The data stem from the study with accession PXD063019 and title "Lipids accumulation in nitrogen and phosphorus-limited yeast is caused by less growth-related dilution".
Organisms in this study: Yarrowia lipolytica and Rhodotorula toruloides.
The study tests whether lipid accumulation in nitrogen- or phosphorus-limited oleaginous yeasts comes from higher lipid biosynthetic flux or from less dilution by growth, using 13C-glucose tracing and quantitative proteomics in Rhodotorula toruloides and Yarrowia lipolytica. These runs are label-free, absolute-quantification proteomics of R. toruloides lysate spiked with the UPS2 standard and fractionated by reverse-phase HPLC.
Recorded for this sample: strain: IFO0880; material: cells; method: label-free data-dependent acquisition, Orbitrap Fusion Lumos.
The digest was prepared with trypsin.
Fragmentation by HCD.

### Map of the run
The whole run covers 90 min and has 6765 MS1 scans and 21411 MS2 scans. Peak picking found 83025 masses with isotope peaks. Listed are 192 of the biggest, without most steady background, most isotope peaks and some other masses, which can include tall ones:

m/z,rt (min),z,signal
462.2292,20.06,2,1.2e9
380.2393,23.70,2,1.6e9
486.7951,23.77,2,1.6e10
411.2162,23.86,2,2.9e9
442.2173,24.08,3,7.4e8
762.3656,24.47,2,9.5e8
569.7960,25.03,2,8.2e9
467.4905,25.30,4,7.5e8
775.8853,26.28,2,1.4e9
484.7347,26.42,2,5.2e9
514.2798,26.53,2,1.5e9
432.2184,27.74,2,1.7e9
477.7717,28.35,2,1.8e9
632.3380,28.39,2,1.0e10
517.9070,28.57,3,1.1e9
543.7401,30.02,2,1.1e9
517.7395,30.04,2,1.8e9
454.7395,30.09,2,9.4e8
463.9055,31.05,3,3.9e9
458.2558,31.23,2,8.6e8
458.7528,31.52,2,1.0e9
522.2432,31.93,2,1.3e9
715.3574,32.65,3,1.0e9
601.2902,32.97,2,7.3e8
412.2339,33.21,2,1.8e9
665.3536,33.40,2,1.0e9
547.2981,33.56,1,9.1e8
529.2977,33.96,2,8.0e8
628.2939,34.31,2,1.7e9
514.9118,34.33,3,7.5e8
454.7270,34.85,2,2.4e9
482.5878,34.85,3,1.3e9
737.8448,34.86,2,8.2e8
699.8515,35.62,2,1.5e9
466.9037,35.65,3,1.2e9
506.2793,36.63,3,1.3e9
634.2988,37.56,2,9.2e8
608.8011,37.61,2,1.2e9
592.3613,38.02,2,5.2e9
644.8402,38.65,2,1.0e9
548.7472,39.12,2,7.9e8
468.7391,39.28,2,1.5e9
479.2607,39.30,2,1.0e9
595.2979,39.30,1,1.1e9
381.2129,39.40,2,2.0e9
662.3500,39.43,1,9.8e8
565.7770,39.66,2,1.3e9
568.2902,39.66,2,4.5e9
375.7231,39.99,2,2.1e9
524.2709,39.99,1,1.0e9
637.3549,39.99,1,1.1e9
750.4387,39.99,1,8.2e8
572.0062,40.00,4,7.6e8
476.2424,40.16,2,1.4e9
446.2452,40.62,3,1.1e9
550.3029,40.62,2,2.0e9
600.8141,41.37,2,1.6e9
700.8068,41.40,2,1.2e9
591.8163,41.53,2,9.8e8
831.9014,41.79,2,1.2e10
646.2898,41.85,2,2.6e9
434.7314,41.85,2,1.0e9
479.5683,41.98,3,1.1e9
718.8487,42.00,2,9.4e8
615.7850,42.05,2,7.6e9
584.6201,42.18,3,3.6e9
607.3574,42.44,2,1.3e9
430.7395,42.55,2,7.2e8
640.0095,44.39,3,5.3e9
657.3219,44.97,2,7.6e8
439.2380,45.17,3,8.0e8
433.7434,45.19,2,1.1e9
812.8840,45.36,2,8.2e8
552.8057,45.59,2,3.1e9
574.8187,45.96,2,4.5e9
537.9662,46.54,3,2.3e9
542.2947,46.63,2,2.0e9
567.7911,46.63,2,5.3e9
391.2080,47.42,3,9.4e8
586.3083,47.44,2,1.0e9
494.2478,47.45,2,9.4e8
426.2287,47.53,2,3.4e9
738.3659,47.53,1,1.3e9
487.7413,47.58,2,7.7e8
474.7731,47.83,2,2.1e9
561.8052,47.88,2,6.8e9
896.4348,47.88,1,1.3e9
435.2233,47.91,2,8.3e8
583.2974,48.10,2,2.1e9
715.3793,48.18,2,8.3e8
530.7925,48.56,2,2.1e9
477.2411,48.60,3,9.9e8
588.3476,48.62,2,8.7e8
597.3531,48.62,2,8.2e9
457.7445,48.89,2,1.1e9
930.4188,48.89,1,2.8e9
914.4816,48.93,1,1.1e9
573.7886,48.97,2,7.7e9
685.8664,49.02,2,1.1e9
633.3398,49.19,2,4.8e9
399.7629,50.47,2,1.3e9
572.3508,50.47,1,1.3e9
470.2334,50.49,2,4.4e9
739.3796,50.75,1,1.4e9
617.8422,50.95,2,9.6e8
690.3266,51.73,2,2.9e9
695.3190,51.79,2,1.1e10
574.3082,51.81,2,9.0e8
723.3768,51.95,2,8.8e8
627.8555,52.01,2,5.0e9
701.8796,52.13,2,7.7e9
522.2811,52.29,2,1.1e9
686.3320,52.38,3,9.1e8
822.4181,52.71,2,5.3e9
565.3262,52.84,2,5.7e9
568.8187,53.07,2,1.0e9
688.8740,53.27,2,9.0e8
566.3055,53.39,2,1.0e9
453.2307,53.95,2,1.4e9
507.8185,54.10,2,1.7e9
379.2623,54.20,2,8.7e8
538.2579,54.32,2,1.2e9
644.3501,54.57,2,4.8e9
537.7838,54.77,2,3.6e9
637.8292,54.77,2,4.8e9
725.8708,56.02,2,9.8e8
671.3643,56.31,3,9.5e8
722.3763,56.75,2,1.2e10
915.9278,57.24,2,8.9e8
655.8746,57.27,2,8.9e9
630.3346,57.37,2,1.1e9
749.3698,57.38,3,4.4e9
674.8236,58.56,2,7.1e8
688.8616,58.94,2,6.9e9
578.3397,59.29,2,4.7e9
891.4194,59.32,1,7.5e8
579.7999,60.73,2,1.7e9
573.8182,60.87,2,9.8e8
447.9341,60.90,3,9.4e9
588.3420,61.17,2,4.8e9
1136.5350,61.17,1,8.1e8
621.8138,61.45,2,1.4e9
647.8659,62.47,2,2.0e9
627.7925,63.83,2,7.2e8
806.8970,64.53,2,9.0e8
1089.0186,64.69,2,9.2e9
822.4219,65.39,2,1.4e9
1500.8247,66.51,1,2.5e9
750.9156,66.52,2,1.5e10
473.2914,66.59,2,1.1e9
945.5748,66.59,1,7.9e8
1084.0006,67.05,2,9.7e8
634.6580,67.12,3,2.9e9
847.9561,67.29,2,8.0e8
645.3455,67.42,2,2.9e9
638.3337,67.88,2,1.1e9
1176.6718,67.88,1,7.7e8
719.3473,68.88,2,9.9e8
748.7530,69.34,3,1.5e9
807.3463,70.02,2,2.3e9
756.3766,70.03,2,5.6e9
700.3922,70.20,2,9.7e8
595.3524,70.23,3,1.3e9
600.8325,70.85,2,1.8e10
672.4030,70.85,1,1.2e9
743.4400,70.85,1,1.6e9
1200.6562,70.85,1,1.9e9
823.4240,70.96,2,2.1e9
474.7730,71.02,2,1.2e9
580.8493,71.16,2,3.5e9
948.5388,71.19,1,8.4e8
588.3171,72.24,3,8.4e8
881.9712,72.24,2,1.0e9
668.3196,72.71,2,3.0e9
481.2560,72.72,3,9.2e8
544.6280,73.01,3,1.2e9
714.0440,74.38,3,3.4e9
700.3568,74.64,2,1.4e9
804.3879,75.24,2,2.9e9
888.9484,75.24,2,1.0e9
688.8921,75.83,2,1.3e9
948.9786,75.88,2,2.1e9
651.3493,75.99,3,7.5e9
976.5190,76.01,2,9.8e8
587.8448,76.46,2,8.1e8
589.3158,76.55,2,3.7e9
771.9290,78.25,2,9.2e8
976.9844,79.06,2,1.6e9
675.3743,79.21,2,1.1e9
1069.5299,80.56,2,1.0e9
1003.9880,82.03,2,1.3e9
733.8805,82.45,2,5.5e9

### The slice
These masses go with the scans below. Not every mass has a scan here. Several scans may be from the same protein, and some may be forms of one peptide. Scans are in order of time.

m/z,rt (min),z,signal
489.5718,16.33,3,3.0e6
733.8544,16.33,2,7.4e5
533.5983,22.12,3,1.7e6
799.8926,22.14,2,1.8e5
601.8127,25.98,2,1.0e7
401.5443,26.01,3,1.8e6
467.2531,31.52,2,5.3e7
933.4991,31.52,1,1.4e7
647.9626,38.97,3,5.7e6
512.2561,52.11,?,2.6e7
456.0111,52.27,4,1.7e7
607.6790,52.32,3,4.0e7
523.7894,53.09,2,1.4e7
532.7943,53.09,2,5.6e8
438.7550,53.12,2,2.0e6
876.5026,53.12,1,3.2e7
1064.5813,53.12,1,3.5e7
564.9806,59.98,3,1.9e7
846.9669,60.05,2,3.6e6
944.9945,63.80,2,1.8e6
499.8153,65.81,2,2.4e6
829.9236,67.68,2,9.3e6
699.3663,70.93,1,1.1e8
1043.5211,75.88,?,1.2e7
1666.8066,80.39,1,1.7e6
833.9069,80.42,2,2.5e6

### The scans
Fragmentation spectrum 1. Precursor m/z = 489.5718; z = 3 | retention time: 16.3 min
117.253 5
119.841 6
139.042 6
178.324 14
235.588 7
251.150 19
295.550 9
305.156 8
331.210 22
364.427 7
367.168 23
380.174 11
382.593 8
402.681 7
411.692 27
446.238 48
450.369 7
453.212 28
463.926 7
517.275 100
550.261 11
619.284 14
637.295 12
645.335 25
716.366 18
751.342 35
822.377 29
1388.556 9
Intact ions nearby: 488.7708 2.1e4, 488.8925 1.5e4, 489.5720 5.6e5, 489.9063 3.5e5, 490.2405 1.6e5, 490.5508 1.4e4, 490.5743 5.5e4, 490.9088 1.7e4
Assigned peaks:
  331.210 y3+ +GVR
  446.238 y4+ +N(+0.98)
  517.275 y5+ +A
  645.335 y6+ +Q
  716.366 y7+ +A
  251.150 b2+ +IH
  453.212 b4+ +SD
  550.261 b5+ +P
  637.295 b6+ +S
  751.342 b7+ +N
  822.377 b8+ +A
  411.692 b8++
  619.284 b6-H2O+
  367.168 b7-H2O++
  402.681 b8-H2O++
Best hit: IHSDPSNAQAN(+0.98)GVR - 0.99
Source protein: Profilin (FGENESH: predicted gene_10.13, A0A061AKI4)

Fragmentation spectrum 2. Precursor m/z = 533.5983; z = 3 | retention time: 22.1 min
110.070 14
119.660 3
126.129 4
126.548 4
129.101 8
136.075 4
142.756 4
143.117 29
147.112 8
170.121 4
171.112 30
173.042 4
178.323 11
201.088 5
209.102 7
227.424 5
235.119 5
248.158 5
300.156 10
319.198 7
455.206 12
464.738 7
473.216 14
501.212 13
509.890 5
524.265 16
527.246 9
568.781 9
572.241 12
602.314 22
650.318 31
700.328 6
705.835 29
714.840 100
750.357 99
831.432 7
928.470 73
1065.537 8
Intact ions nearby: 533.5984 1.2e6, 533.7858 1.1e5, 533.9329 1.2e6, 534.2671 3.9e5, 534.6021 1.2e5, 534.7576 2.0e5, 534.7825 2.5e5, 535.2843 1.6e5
Assigned peaks:
  147.112 y1+ +K
  248.158 y2+ +T
  319.198 y3+ +A
  602.314 y6+ +PGE
  831.432 y8+ +TQ
  928.470 y9+ +P
  464.738 y9++
  1065.537 y10+ +H
  568.781 y11++ +A
  650.318 y12++ +Y
  714.840 y13++ +E
  750.357 y14++ +A
  171.112 b2+ +VA
  300.156 b3+ +E
  129.101 y1-H2O+
  524.265 y10-H2O++
  705.835 y13-H2O++
  143.117 a2+
  201.088 internal AE
  209.102 internal AH
  235.119 internal HP
  110.070 Imm-H
  136.075 Imm-Y
Best hit: VAEYAHPTQPGEATK - 0.99
Source protein: Profilin (FGENESH: predicted gene_10.13, A0A061AKI4)

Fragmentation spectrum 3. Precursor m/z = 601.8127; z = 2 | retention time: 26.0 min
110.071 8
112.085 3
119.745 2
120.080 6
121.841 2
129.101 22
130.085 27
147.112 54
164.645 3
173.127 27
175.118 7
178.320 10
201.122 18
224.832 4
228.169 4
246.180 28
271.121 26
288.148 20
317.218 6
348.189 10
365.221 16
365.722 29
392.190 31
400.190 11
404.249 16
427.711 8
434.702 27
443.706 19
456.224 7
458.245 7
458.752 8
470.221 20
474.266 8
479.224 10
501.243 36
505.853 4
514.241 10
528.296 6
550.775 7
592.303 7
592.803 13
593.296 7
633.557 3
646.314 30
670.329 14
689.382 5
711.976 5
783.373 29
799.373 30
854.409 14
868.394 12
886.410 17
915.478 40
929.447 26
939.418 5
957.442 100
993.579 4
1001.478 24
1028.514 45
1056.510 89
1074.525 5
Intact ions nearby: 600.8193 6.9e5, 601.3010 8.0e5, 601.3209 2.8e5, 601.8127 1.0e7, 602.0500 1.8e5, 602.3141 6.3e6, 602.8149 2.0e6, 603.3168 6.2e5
Assigned peaks:
  147.112 y1+ +K
  246.180 y2+ +V
  317.218 y3+ +A
  404.249 y4+ +S
  689.382 y7+ +GVE
  915.478 y9+ +PE
  458.245 y9++
  288.148 b2+ +MR
  514.241 b4+ +PE
  670.329 b6+ +GV
  799.373 b7+ +E
  400.190 b7++
  886.410 b8+ +S
  443.706 b8++
  957.442 b9+ +A
  479.224 b9++
  1056.510 b10+ +V
  129.101 y1-H2O+
  130.085 y1-NH3+
  228.169 y2-H2O+
  271.121 b2-NH3+
  868.394 b8-H2O+
  434.702 b8-H2O++
  470.221 b9-H2O++
  929.447 a9+
  1028.514 a10+
  592.803 prec-H2O++
  593.296 prec-NH3++
  112.085 Imm-R-NH3
Best hit: MRPEGVESAVK - 0.99
Source protein: U3 small nucleolar RNA-associated protein 25 (FGENESH: predicted gene_5.538, A0A0K3CEY5)

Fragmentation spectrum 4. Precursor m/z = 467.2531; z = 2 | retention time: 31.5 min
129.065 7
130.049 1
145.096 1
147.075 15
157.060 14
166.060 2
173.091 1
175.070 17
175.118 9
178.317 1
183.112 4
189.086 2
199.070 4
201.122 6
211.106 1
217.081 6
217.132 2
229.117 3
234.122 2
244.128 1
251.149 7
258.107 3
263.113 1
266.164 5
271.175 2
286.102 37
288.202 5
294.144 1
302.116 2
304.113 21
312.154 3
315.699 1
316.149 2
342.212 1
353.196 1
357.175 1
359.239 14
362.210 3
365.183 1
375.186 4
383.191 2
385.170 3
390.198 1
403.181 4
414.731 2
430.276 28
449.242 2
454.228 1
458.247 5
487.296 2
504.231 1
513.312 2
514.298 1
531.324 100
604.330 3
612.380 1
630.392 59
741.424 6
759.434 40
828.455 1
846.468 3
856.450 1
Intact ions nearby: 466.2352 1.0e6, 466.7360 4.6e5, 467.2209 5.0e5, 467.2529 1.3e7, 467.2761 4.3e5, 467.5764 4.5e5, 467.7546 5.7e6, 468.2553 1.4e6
Assigned peaks:
  175.118 y1+ +R
  288.202 y2+ +L
  359.239 y3+ +A
  430.276 y4+ +A
  531.324 y5+ +T
  266.164 y5++
  630.392 y6+ +V
  315.699 y6++
  759.434 y7+ +E
  846.468 y8+ +S
  175.070 b2+ +SS
  304.113 b3+ +E
  403.181 b4+ +V
  504.231 b5+ +T
  271.175 y2-NH3+
  342.212 y3-NH3+
  513.312 y5-H2O+
  514.298 y5-NH3+
  612.380 y6-H2O+
  741.424 y7-H2O+
  828.455 y8-H2O+
  414.731 y8-H2O++
  157.060 b2-H2O+
  286.102 b3-H2O+
  385.170 b4-H2O+
  147.075 a2+
  375.186 a4+
  458.247 prec-H2O++
  145.096 internal TA-CO
  173.091 internal TA
  183.112 internal VT-H2O
  189.086 internal SE-CO
  199.070 internal SE-H2O
  201.122 internal VT
  211.106 internal EV-H2O
  217.081 internal SE
  229.117 internal EV
  244.128 internal TAA
  316.149 internal SEV
Best hit: SSEVTAALR - 0.99
Source protein: Elongation factor 2 (AAT19DRAFT_14093, A0A2T0AAN7)

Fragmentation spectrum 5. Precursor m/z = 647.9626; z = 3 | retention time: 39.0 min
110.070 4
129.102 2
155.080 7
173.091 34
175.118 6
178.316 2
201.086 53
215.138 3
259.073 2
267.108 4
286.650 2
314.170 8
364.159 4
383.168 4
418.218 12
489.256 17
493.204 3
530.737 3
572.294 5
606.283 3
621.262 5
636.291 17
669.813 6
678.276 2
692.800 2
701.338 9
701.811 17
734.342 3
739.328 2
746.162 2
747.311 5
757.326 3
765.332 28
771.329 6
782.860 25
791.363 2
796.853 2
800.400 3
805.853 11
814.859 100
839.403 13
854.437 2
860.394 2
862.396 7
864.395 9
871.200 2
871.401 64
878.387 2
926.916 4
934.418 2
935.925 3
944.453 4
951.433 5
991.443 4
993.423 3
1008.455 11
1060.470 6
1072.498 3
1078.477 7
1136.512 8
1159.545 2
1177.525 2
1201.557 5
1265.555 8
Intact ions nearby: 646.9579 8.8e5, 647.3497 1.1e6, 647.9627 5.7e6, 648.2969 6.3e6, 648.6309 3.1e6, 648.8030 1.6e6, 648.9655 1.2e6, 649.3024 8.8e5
Assigned peaks:
  175.118 y1+ +R
  418.218 y3+ +GW
  489.256 y4+ +A
  636.291 y5+ +M(+15.99)
  765.332 y6+ +E
  383.168 y6++
  864.395 y7+ +V
  951.433 y8+ +S
  1008.455 y9+ +G
  1136.512 y10+ +Q
  1265.555 y11+ +E
  701.811 y12++ +H
  814.859 y14++ +PE
  871.401 y15++ +L
  935.925 y16++ +E
  201.086 b2+ +AE
  314.170 b3+ +L
  934.418 b8+
  991.443 b9+ +G
  1078.477 b10+ +S
  572.294 y5-CH4SO+
  701.338 y6-CH4SO+
  800.400 y7-CH4SO+
  944.453 y9-CH4SO+
  1201.557 y11-CH4SO+
  669.813 y12-CH4SO++
  692.800 y12-H2O++
  757.326 y13-H2O++
  782.860 y14-CH4SO++
  805.853 y14-H2O++
  839.403 y15-CH4SO++
  862.396 y15-H2O++
  926.916 y16-H2O++
  1060.470 b10-H2O+
  530.737 b10-H2O++
  1159.545 b11-H2O+
  173.091 a2+
  267.108 internal EH
  364.159 internal PEH
  493.204 internal PEHE
  621.262 internal PEHEQ
  110.070 Imm-H
Best hit: AELPEHEQGSVEM(+15.99)AGWR - 0.99
Source protein: BY PROTMAP: gi|472582914|gb|EMS20576.1| protein of ketopantoate reductase family [Rhodosporidium toruloides NP11] gi|647396756|emb|CDR39256.1| RHTO0S04e03290g1_1 [Rhodosporidium toruloides] (FGENESH: predicted gene_9.222, A0A0K3CKP1)

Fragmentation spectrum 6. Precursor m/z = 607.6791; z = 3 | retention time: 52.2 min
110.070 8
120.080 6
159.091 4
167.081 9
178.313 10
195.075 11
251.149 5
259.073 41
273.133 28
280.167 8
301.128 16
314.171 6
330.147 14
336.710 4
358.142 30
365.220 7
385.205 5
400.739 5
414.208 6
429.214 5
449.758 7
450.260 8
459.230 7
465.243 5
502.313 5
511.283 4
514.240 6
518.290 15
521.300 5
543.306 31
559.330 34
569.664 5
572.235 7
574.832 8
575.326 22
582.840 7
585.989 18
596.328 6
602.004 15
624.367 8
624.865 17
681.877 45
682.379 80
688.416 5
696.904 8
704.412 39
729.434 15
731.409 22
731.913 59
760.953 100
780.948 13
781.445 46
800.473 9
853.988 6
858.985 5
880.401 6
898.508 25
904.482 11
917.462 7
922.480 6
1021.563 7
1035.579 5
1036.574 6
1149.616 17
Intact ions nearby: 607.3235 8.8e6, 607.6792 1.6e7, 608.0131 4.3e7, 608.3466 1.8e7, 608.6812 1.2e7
Assigned peaks:
  502.313 y5+
  559.330 y6+ +G
  280.167 y6++
  336.710 y7++ +L
  729.434 y8+ +G
  365.220 y8++
  800.473 y9+ +A
  400.739 y9++
  582.840 y13++
  704.412 y15++ +SR
  760.953 y16++ +L
  853.988 y17++ +W
  569.664 y17+++
  301.128 b2+ +NW
  414.208 b3+ +L
  922.480 b8+
  1021.563 b9+ +V
  511.283 b9++
  1149.616 b11+ +AG
  731.409 b15++
  904.482 b8-H2O+
  273.133 a2+
  602.004 prec-NH3+++
  543.306 internal WLSR
  159.091 Imm-W
Best hit: NWLSRPPAVAGLGAAGRK - 0.99
Source protein: BY PROTMAP: gi|472582914|gb|EMS20576.1| protein of ketopantoate reductase family [Rhodosporidium toruloides NP11] gi|647396756|emb|CDR39256.1| RHTO0S04e03290g1_1 [Rhodosporidium toruloides] (FGENESH: predicted gene_9.222, A0A0K3CKP1)

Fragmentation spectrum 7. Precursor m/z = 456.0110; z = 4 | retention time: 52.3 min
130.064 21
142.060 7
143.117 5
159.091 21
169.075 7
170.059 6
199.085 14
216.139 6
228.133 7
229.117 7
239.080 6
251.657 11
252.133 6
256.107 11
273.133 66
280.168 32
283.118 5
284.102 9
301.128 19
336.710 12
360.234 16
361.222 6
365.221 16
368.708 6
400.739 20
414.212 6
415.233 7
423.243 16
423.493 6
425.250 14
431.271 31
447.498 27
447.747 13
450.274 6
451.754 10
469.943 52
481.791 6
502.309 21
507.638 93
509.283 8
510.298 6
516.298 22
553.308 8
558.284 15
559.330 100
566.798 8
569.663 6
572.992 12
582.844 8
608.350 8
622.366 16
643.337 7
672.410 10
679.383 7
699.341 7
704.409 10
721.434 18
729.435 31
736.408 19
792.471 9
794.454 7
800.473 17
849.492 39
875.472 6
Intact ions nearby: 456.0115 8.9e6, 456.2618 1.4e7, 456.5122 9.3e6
The same neutral mass as scan 6, at another charge and at about the same time. Recurring here: scan 6's y7++, y8+, y8++, y9+, y9++, y13++, y15++ and y17+++.
Assigned peaks:
  360.234 y3+ +GRK
  431.271 y4+ +A
  216.139 y4++
  502.309 y5+ +A
  251.657 y5++
  559.330 y6+ +G
  280.168 y6++
  672.410 y7+ +L
  336.710 y7++
  729.435 y8+ +G
  365.221 y8++
  800.473 y9+ +A
  400.739 y9++
  450.274 y10++ +V
  582.844 y13++ +PPA
  704.409 y15++ +SR
  469.943 y15+++
  507.638 y16+++ +L
  569.663 y17+++ +W
  301.128 b2+ +NW
  414.212 b3+ +L
  283.118 b2-H2O+
  284.102 b2-NH3+
  566.798 b11-NH3++
  273.133 a2+
  451.754 prec-NH3++++
  228.133 internal VAG
  159.091 Imm-W
Best hit: NWLSRPPAVAGLGAAGRK - 0.99
Source protein: BY PROTMAP: gi|472582914|gb|EMS20576.1| protein of ketopantoate reductase family [Rhodosporidium toruloides NP11] gi|647396756|emb|CDR39256.1| RHTO0S04e03290g1_1 [Rhodosporidium toruloides] (FGENESH: predicted gene_9.222, A0A0K3CKP1)

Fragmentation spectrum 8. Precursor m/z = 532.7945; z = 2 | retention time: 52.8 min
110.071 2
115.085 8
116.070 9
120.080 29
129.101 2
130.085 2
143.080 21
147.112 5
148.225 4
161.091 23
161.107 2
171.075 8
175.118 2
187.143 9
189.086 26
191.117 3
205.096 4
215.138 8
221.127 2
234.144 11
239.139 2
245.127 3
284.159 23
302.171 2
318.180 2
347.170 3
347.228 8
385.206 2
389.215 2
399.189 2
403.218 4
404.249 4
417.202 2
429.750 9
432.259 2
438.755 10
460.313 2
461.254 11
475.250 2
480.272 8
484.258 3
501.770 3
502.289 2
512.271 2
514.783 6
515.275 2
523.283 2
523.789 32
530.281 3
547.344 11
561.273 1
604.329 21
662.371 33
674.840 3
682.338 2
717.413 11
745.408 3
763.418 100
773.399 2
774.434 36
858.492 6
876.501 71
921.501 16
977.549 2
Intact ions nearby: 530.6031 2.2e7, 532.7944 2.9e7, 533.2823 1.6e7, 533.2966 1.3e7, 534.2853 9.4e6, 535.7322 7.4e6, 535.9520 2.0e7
Assigned peaks:
  147.112 y1+ +K
  234.144 y2+ +S
  347.228 y3+ +L
  460.313 y4+ +L
  547.344 y5+ +S
  662.371 y6+ +D
  763.418 y7+ +T
  876.501 y8+ +L
  438.755 y8++
  977.549 y9+ +T
  189.086 b2+ +ST
  302.171 b3+ +L
  403.218 b4+ +T
  129.101 y1-H2O+
  130.085 y1-NH3+
  745.408 y7-H2O+
  858.492 y8-H2O+
  429.750 y8-H2O++
  480.272 y9-H2O++
  171.075 b2-H2O+
  284.159 b3-H2O+
  385.206 b4-H2O+
  161.091 a2+
  523.789 prec-H2O++
  187.143 internal TL-CO
  215.138 internal TL
Best hit: STLTDSLLSK - 0.99
Source protein: Elongation factor 2 (AAT19DRAFT_14093, A0A2T0AAN7)
Likely interfering peptide: AAFGLAESGLK [z=2] - b2+ 143.080, b4+ 347.170, y4+ 404.249, y6+ 604.329, y7+ 717.413, y8+ 774.434, y9+ 921.501

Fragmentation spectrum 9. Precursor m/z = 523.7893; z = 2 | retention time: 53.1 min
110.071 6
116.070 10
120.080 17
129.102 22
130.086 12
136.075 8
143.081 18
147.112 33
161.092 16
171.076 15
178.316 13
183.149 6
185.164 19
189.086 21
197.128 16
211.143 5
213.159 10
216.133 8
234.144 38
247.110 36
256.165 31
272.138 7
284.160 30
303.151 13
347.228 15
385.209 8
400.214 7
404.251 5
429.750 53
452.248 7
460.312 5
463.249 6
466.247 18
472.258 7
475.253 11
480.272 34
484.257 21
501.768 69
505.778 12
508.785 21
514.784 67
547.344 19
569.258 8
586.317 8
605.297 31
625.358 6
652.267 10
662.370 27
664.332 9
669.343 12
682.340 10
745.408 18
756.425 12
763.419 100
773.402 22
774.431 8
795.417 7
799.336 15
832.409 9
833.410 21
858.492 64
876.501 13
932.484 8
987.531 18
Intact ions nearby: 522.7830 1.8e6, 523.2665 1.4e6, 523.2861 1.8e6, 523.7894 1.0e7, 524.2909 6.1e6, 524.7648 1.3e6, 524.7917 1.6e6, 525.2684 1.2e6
Against scan 8, the neutral mass is about 18.01 Da lighter. The peaks in common include scan 8's b2+, y1+, y2+, y3+, y4+, y5+ and y6+. Moved by the same mass, divided by the ion's charge: scan 8's b4+ to 385.209, y7+ to 745.408, y8+ to 858.492, y8++ to 429.750.
Assigned peaks:
  147.112 y1+ +K
  234.144 y2+ +S
  347.228 y3+ +L
  460.312 y4+ +L
  547.344 y5+ +S
  662.370 y6+ +D
  745.408 y7+ +T(-18.01)
  858.492 y8+ +L
  429.750 y8++
  480.272 y9++ +T
  189.086 b2+ +ST
  385.209 b4+ +LT(-18.01)
  129.102 y1-H2O+
  130.086 y1-NH3+
  216.133 y2-H2O+
  171.076 b2-H2O+
  284.160 b3-H2O+
  569.258 b6-H2O+
  682.340 b7-H2O+
  795.417 b8-H2O+
  161.092 a2+
  514.784 prec-H2O++
  197.128 internal LT(-18.01)
Best hit: STLT(-18.01)DSLLSK - 0.60 / ST(-18.01)LTDSLLSK - 0.15 / S(-18.01)TLTDSLLSK - 0.05
Source protein: Elongation factor 2 (AAT19DRAFT_14093, A0A2T0AAN7), if the peptide is right

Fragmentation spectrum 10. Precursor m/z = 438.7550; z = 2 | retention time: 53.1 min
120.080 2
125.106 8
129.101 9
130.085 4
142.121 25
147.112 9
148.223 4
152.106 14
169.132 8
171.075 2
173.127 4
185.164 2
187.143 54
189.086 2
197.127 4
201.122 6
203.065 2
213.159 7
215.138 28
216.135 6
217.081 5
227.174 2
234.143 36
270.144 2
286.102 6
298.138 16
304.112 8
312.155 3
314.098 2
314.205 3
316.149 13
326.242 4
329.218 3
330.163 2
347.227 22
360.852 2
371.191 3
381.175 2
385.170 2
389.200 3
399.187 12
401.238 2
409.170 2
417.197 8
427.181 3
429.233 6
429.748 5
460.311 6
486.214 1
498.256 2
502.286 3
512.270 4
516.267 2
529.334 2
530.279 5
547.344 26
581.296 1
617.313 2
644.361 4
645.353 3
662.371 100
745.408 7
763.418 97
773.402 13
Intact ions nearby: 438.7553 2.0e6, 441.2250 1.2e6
Against scan 8, the neutral mass is about 188.08 Da lighter. The two peak together, so the shorter may have broken off the longer in the ion source. The peaks in common include scan 8's y1+, y2+, y3+, y4+, y5+, y6+ and y7+. Shifted by that mass: that scan's b4+ to 215.138 (b2+ here).
Assigned peaks:
  147.112 y1+ +K
  234.143 y2+ +S
  347.227 y3+ +L
  460.311 y4+ +L
  547.344 y5+ +S
  662.371 y6+ +D
  763.418 y7+ +T
  215.138 b2+ +LT
  330.163 b3+ +D
  417.197 b4+ +S
  530.279 b5+ +L
  129.101 y1-H2O+
  130.085 y1-NH3+
  216.135 y2-H2O+
  329.218 y3-H2O+
  529.334 y5-H2O+
  644.361 y6-H2O+
  745.408 y7-H2O+
  197.127 b2-H2O+
  312.155 b3-H2O+
  399.187 b4-H2O+
  512.270 b5-H2O+
  187.143 a2+
  389.200 a4+
  502.286 a5+
  429.748 prec-H2O++
  173.127 internal SL-CO
  189.086 internal TD-CO
  201.122 internal SL
  203.065 internal DS
  217.081 internal TD
  227.174 internal LL
  286.102 internal TDS-H2O
  298.138 internal DSL-H2O
  304.112 internal TDS
  314.205 internal SLL
  316.149 internal DSL
  401.238 internal SLLS
  429.233 internal DSLL
Best hit: LTDSLLSK - 0.99
Source protein: Elongation factor 2 (AAT19DRAFT_14093, A0A2T0AAN7)

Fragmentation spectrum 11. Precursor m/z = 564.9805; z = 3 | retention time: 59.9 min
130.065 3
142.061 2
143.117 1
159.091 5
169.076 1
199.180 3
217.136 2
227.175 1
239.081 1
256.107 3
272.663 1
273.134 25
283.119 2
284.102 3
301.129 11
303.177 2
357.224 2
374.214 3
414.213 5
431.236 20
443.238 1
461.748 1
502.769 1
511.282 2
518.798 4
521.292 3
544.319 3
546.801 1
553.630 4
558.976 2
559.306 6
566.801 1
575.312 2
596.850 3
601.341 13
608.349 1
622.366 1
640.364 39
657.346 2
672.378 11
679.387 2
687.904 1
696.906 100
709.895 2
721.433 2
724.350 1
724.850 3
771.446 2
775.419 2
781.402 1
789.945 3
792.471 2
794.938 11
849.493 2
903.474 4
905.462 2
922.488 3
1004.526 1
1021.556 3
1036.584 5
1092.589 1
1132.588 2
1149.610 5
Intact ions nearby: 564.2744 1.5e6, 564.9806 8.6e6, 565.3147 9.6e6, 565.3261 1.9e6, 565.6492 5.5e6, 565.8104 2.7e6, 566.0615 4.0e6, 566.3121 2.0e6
Compared with scan 7, the neutral mass is about 128.10 Da lighter. The peaks in common include that scan's b2+ and b3+. Moved by the same mass, divided by the ion's charge: scan 7's y4+ to 303.177 (y3+ here), y5+ to 374.214 (y4+ here), y6+ to 431.236 (y5+ here), y7+ to 544.319 (y6+ here), y7++ to 272.663 (y6++ here).
Assigned peaks:
  303.177 y3+ +AGR
  374.214 y4+ +A
  431.236 y5+ +G
  544.319 y6+ +L
  272.663 y6++
  601.341 y7+ +G
  672.378 y8+ +A
  771.446 y9+ +V
  1036.584 y12+ +PPA
  518.798 y12++
  596.850 y13++ +R
  640.364 y14++ +S
  696.906 y15++ +L
  789.945 y16++ +W
  301.129 b2+ +NW
  414.213 b3+ +L
  657.346 b5+ +SR
  922.488 b8+ +PPA
  461.748 b8++
  1021.556 b9+ +V
  511.282 b9++
  1092.589 b10+ +A
  546.801 b10++
  1149.610 b11+ +G
  575.312 b11++
  687.904 y15-H2O++
  283.119 b2-H2O+
  284.102 b2-NH3+
  905.462 b8-NH3+
  1004.526 b9-NH3+
  502.769 b9-NH3++
  1132.588 b11-NH3+
  566.801 b11-NH3++
  273.134 a2+
  558.976 prec-H2O+++
  559.306 prec-NH3+++
  357.224 internal LSR
  159.091 Imm-W
Best hit: NWLSRPPAVAGLGAAGR - 0.99
Source protein: BY PROTMAP: gi|472582914|gb|EMS20576.1| protein of ketopantoate reductase family [Rhodosporidium toruloides NP11] gi|647396756|emb|CDR39256.1| RHTO0S04e03290g1_1 [Rhodosporidium toruloides] (FGENESH: predicted gene_9.222, A0A0K3CKP1)

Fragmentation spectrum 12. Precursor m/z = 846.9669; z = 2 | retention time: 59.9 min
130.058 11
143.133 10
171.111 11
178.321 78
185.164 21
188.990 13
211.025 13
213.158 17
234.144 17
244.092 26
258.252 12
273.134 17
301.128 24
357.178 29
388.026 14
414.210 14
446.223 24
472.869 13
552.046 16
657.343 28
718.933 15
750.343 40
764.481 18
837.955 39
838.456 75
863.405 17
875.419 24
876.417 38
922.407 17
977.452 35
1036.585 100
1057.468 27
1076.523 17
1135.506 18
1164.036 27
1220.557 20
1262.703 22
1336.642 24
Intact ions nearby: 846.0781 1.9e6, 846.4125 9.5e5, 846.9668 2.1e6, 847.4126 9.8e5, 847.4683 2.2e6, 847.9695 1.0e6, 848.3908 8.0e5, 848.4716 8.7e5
Same neutral mass as scan 11, at another charge and at about the same time. Recurring here: scan 11's b2+, b3+, b5+ and y12+.
Assigned peaks:
  1036.585 y12+
  301.128 b2+ +NW
  414.210 b3+ +L
  657.343 b5+ +SR
  1262.703 b12+
  273.134 a2+
  837.955 prec-H2O++
  838.456 prec-NH3++
Best hit: NWLSRPPAVAGLGAAGR - 0.90
Source protein: BY PROTMAP: gi|472582914|gb|EMS20576.1| protein of ketopantoate reductase family [Rhodosporidium toruloides NP11] gi|647396756|emb|CDR39256.1| RHTO0S04e03290g1_1 [Rhodosporidium toruloides] (FGENESH: predicted gene_9.222, A0A0K3CKP1)

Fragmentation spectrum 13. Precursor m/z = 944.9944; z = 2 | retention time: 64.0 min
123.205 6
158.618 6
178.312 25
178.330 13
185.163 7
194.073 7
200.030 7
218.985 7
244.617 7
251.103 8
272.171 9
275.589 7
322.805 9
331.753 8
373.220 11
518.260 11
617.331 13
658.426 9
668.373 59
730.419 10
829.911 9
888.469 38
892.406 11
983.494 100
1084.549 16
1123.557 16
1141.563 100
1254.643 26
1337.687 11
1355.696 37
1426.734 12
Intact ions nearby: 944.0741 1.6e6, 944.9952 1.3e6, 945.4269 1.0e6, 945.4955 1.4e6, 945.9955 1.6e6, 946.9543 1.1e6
Assigned peaks:
  272.171 y2+ +PR
  373.220 y3+ +T
  668.373 y6+ +PPT
  983.494 y9+ +PSM
  1084.549 y10+ +T
  1141.563 y11+ +G
  1254.643 y12+ +L
  1355.696 y13+ +T
  1426.734 y14+ +A
  1123.557 y11-H2O+
  1337.687 y13-H2O+
  829.911 y16-H2O++
  617.331 b6-H2O+
  730.419 b7-H2O+
  185.163 a2+
  251.103 internal SY
Best hit: LVSYATLGTPSMPPTTPR - 0.99
Source protein: BY PROTMAP: gi|472582361|gb|EMS20053.1| CCCH zinc finger DNA binding protein [Rhodosporidium toruloides NP11] gi|647400265|emb|CDR45576.1| RHTO0S11e02146g1_1 [Rhodosporidium toruloides] (FGENESH: predicted gene_3.77, A0A0K3CB51)

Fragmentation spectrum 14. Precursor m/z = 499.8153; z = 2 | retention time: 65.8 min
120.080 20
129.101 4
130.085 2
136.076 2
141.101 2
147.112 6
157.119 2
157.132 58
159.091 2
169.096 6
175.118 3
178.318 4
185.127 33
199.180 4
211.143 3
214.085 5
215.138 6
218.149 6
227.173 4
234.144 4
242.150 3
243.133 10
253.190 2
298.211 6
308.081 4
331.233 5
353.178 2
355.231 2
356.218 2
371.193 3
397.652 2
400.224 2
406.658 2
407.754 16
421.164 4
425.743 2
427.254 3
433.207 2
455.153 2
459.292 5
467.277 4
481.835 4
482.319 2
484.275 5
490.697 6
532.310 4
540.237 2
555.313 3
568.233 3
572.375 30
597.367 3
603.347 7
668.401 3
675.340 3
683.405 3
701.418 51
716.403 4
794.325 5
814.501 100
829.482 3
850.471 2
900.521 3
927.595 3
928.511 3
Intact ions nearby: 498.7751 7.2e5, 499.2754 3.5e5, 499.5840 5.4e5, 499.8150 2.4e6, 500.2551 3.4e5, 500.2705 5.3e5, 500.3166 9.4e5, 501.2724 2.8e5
Assigned peaks:
  147.112 y1+ +K
  218.149 y2+ +A
  331.233 y3+ +I
  459.292 y4+ +Q
  572.375 y5+ +L
  701.418 y6+ +E
  814.501 y7+ +L
  407.754 y7++
  185.127 b2+ +AL
  298.211 b3+ +L
  427.254 b4+ +E
  668.401 b6+ +LQ
  129.101 y1-H2O+
  130.085 y1-NH3+
  683.405 y6-H2O+
  157.132 a2+
  199.180 internal LL-CO
  215.138 internal LE-CO
  227.173 internal LL
  242.150 internal LQ
  243.133 internal LE
  353.178 internal ELQ-H2O
  355.231 internal LQI
  356.218 internal LLE
  371.193 internal ELQ
  484.275 internal LELQ
Best hit: ALLELQIAK - 0.99
Source protein: Elongation factor 2 (AAT19DRAFT_14093, A0A2T0AAN7)

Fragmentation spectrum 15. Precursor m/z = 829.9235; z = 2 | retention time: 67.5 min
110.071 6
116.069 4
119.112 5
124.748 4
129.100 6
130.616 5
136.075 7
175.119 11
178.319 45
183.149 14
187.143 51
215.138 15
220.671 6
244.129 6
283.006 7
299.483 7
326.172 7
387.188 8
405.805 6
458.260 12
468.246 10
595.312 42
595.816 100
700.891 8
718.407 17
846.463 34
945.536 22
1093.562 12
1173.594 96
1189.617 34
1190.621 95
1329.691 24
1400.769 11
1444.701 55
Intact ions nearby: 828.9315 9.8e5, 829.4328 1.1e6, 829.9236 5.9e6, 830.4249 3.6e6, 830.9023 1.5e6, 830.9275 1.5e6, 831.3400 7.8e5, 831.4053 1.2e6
Assigned peaks:
  175.119 y1+ +R
  718.407 y6+
  846.463 y7+ +Q
  945.536 y8+ +V
  1173.594 y9+ +C(+125.05)
  1329.691 y11+ +GV
  1444.701 y12+ +D
  215.138 b2+ +TI
  387.188 b4+ +DG
  468.246 b5-H2O+
  187.143 a2+
Best hit: TIDGVC(+125.05)VQTETVLR - 0.99
Source protein: Elongation factor 2 (AAT19DRAFT_14093, A0A2T0AAN7)

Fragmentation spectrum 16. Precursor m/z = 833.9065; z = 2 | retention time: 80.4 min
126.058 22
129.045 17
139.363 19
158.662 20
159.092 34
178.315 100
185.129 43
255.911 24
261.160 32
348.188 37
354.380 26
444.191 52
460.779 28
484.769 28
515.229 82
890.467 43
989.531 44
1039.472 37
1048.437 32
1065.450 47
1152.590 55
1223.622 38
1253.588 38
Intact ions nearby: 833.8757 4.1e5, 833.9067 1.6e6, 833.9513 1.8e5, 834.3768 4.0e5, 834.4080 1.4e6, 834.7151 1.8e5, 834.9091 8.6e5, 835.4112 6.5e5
Assigned peaks:
  348.188 y4+
  890.467 y9+
  989.531 y10+ +V
  1152.590 y11+ +Y
  1223.622 y12+ +A
  444.191 b3+ +(+42.01)-SWQ
  515.229 b4+ +A
  159.092 Imm-W
Best hit: (+42.01)-SWQAYVDTNLVGSGK - 0.90
Source protein: Profilin (FGENESH: predicted gene_10.13, A0A061AKI4)

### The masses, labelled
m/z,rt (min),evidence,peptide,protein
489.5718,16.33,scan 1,IHSDPSNAQAN(+0.98)GVR,Profilin (A0A061AKI4)
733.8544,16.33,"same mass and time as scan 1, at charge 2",IHSDPSNAQAN(+0.98)GVR,Profilin (A0A061AKI4)
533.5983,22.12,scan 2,VAEYAHPTQPGEATK,Profilin (A0A061AKI4)
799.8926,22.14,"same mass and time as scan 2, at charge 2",VAEYAHPTQPGEATK,Profilin (A0A061AKI4)
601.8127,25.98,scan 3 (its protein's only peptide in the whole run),MRPEGVESAVK,U3 small nucleolar RNA-associated protein 25 (A0A0K3CEY5) (rests on one peptide)
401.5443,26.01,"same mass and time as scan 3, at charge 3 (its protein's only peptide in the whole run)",MRPEGVESAVK,U3 small nucleolar RNA-associated protein 25 (A0A0K3CEY5) (rests on one peptide)
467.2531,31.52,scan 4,SSEVTAALR,Elongation factor 2 (A0A2T0AAN7)
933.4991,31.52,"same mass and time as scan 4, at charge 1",SSEVTAALR,Elongation factor 2 (A0A2T0AAN7)
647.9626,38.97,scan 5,AELPEHEQGSVEM(+15.99)AGWR,BY PROTMAP: gi|472582914|gb|EMS20576.1| protein of ketopantoate reductase family [Rhodosporidium toruloides NP11] gi|647396756|emb|CDR39256.1| RHTO0S04e03290g1_1 [Rhodosporidium toruloides] (A0A0K3CKP1)
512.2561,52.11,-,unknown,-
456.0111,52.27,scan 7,NWLSRPPAVAGLGAAGRK,BY PROTMAP: gi|472582914|gb|EMS20576.1| protein of ketopantoate reductase family [Rhodosporidium toruloides NP11] gi|647396756|emb|CDR39256.1| RHTO0S04e03290g1_1 [Rhodosporidium toruloides] (A0A0K3CKP1)
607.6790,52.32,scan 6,NWLSRPPAVAGLGAAGRK,BY PROTMAP: gi|472582914|gb|EMS20576.1| protein of ketopantoate reductase family [Rhodosporidium toruloides NP11] gi|647396756|emb|CDR39256.1| RHTO0S04e03290g1_1 [Rhodosporidium toruloides] (A0A0K3CKP1)
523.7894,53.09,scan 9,STLT(-18.01)DSLLSK (uncertain),"Elongation factor 2 (A0A2T0AAN7), if the peptide is right"
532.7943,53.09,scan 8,STLTDSLLSK,Elongation factor 2 (A0A2T0AAN7)
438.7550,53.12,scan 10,LTDSLLSK,Elongation factor 2 (A0A2T0AAN7)
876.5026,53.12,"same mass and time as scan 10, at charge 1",LTDSLLSK,Elongation factor 2 (A0A2T0AAN7)
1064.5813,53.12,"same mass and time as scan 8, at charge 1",STLTDSLLSK,Elongation factor 2 (A0A2T0AAN7)
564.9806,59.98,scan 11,NWLSRPPAVAGLGAAGR,BY PROTMAP: gi|472582914|gb|EMS20576.1| protein of ketopantoate reductase family [Rhodosporidium toruloides NP11] gi|647396756|emb|CDR39256.1| RHTO0S04e03290g1_1 [Rhodosporidium toruloides] (A0A0K3CKP1)
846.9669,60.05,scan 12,NWLSRPPAVAGLGAAGR,BY PROTMAP: gi|472582914|gb|EMS20576.1| protein of ketopantoate reductase family [Rhodosporidium toruloides NP11] gi|647396756|emb|CDR39256.1| RHTO0S04e03290g1_1 [Rhodosporidium toruloides] (A0A0K3CKP1)
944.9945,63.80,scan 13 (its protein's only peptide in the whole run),LVSYATLGTPSMPPTTPR,BY PROTMAP: gi|472582361|gb|EMS20053.1| CCCH zinc finger DNA binding protein [Rhodosporidium toruloides NP11] gi|647400265|emb|CDR45576.1| RHTO0S11e02146g1_1 [Rhodosporidium toruloides] (A0A0K3CB51) (rests on one peptide)
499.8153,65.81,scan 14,ALLELQIAK,Elongation factor 2 (A0A2T0AAN7)
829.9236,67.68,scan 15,TIDGVC(+125.05)VQTETVLR,Elongation factor 2 (A0A2T0AAN7)
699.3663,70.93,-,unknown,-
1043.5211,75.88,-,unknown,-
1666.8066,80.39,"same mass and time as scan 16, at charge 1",(+42.01)-SWQAYVDTNLVGSGK,Profilin (A0A061AKI4)
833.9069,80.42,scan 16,(+42.01)-SWQAYVDTNLVGSGK,Profilin (A0A061AKI4)

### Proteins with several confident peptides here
- Scans 1, 2 and 16: 3 peptides of Profilin (FGENESH: predicted gene_10.13, A0A061AKI4). These scans cover residues 2-16, 49-62 and 98-112 of its 126 residues.
- Scans 4, 8, 10, 14 and 15: 5 peptides of Elongation factor 2 (AAT19DRAFT_14093, A0A2T0AAN7). These scans cover residues 77-86, 156-164, 175-188 and 207-215 of its 886 residues. Scan 9 may belong here too.
- Scans 5, 6, 7, 11 and 12: 3 peptides of BY PROTMAP: gi|472582914|gb|EMS20576.1| protein of ketopantoate reductase family [Rhodosporidium toruloides NP11] gi|647396756|emb|CDR39256.1| RHTO0S04e03290g1_1 [Rhodosporidium toruloides] (FGENESH: predicted gene_9.222, A0A0K3CKP1). These scans cover residues 415-432 and 441-457 of its 472 residues.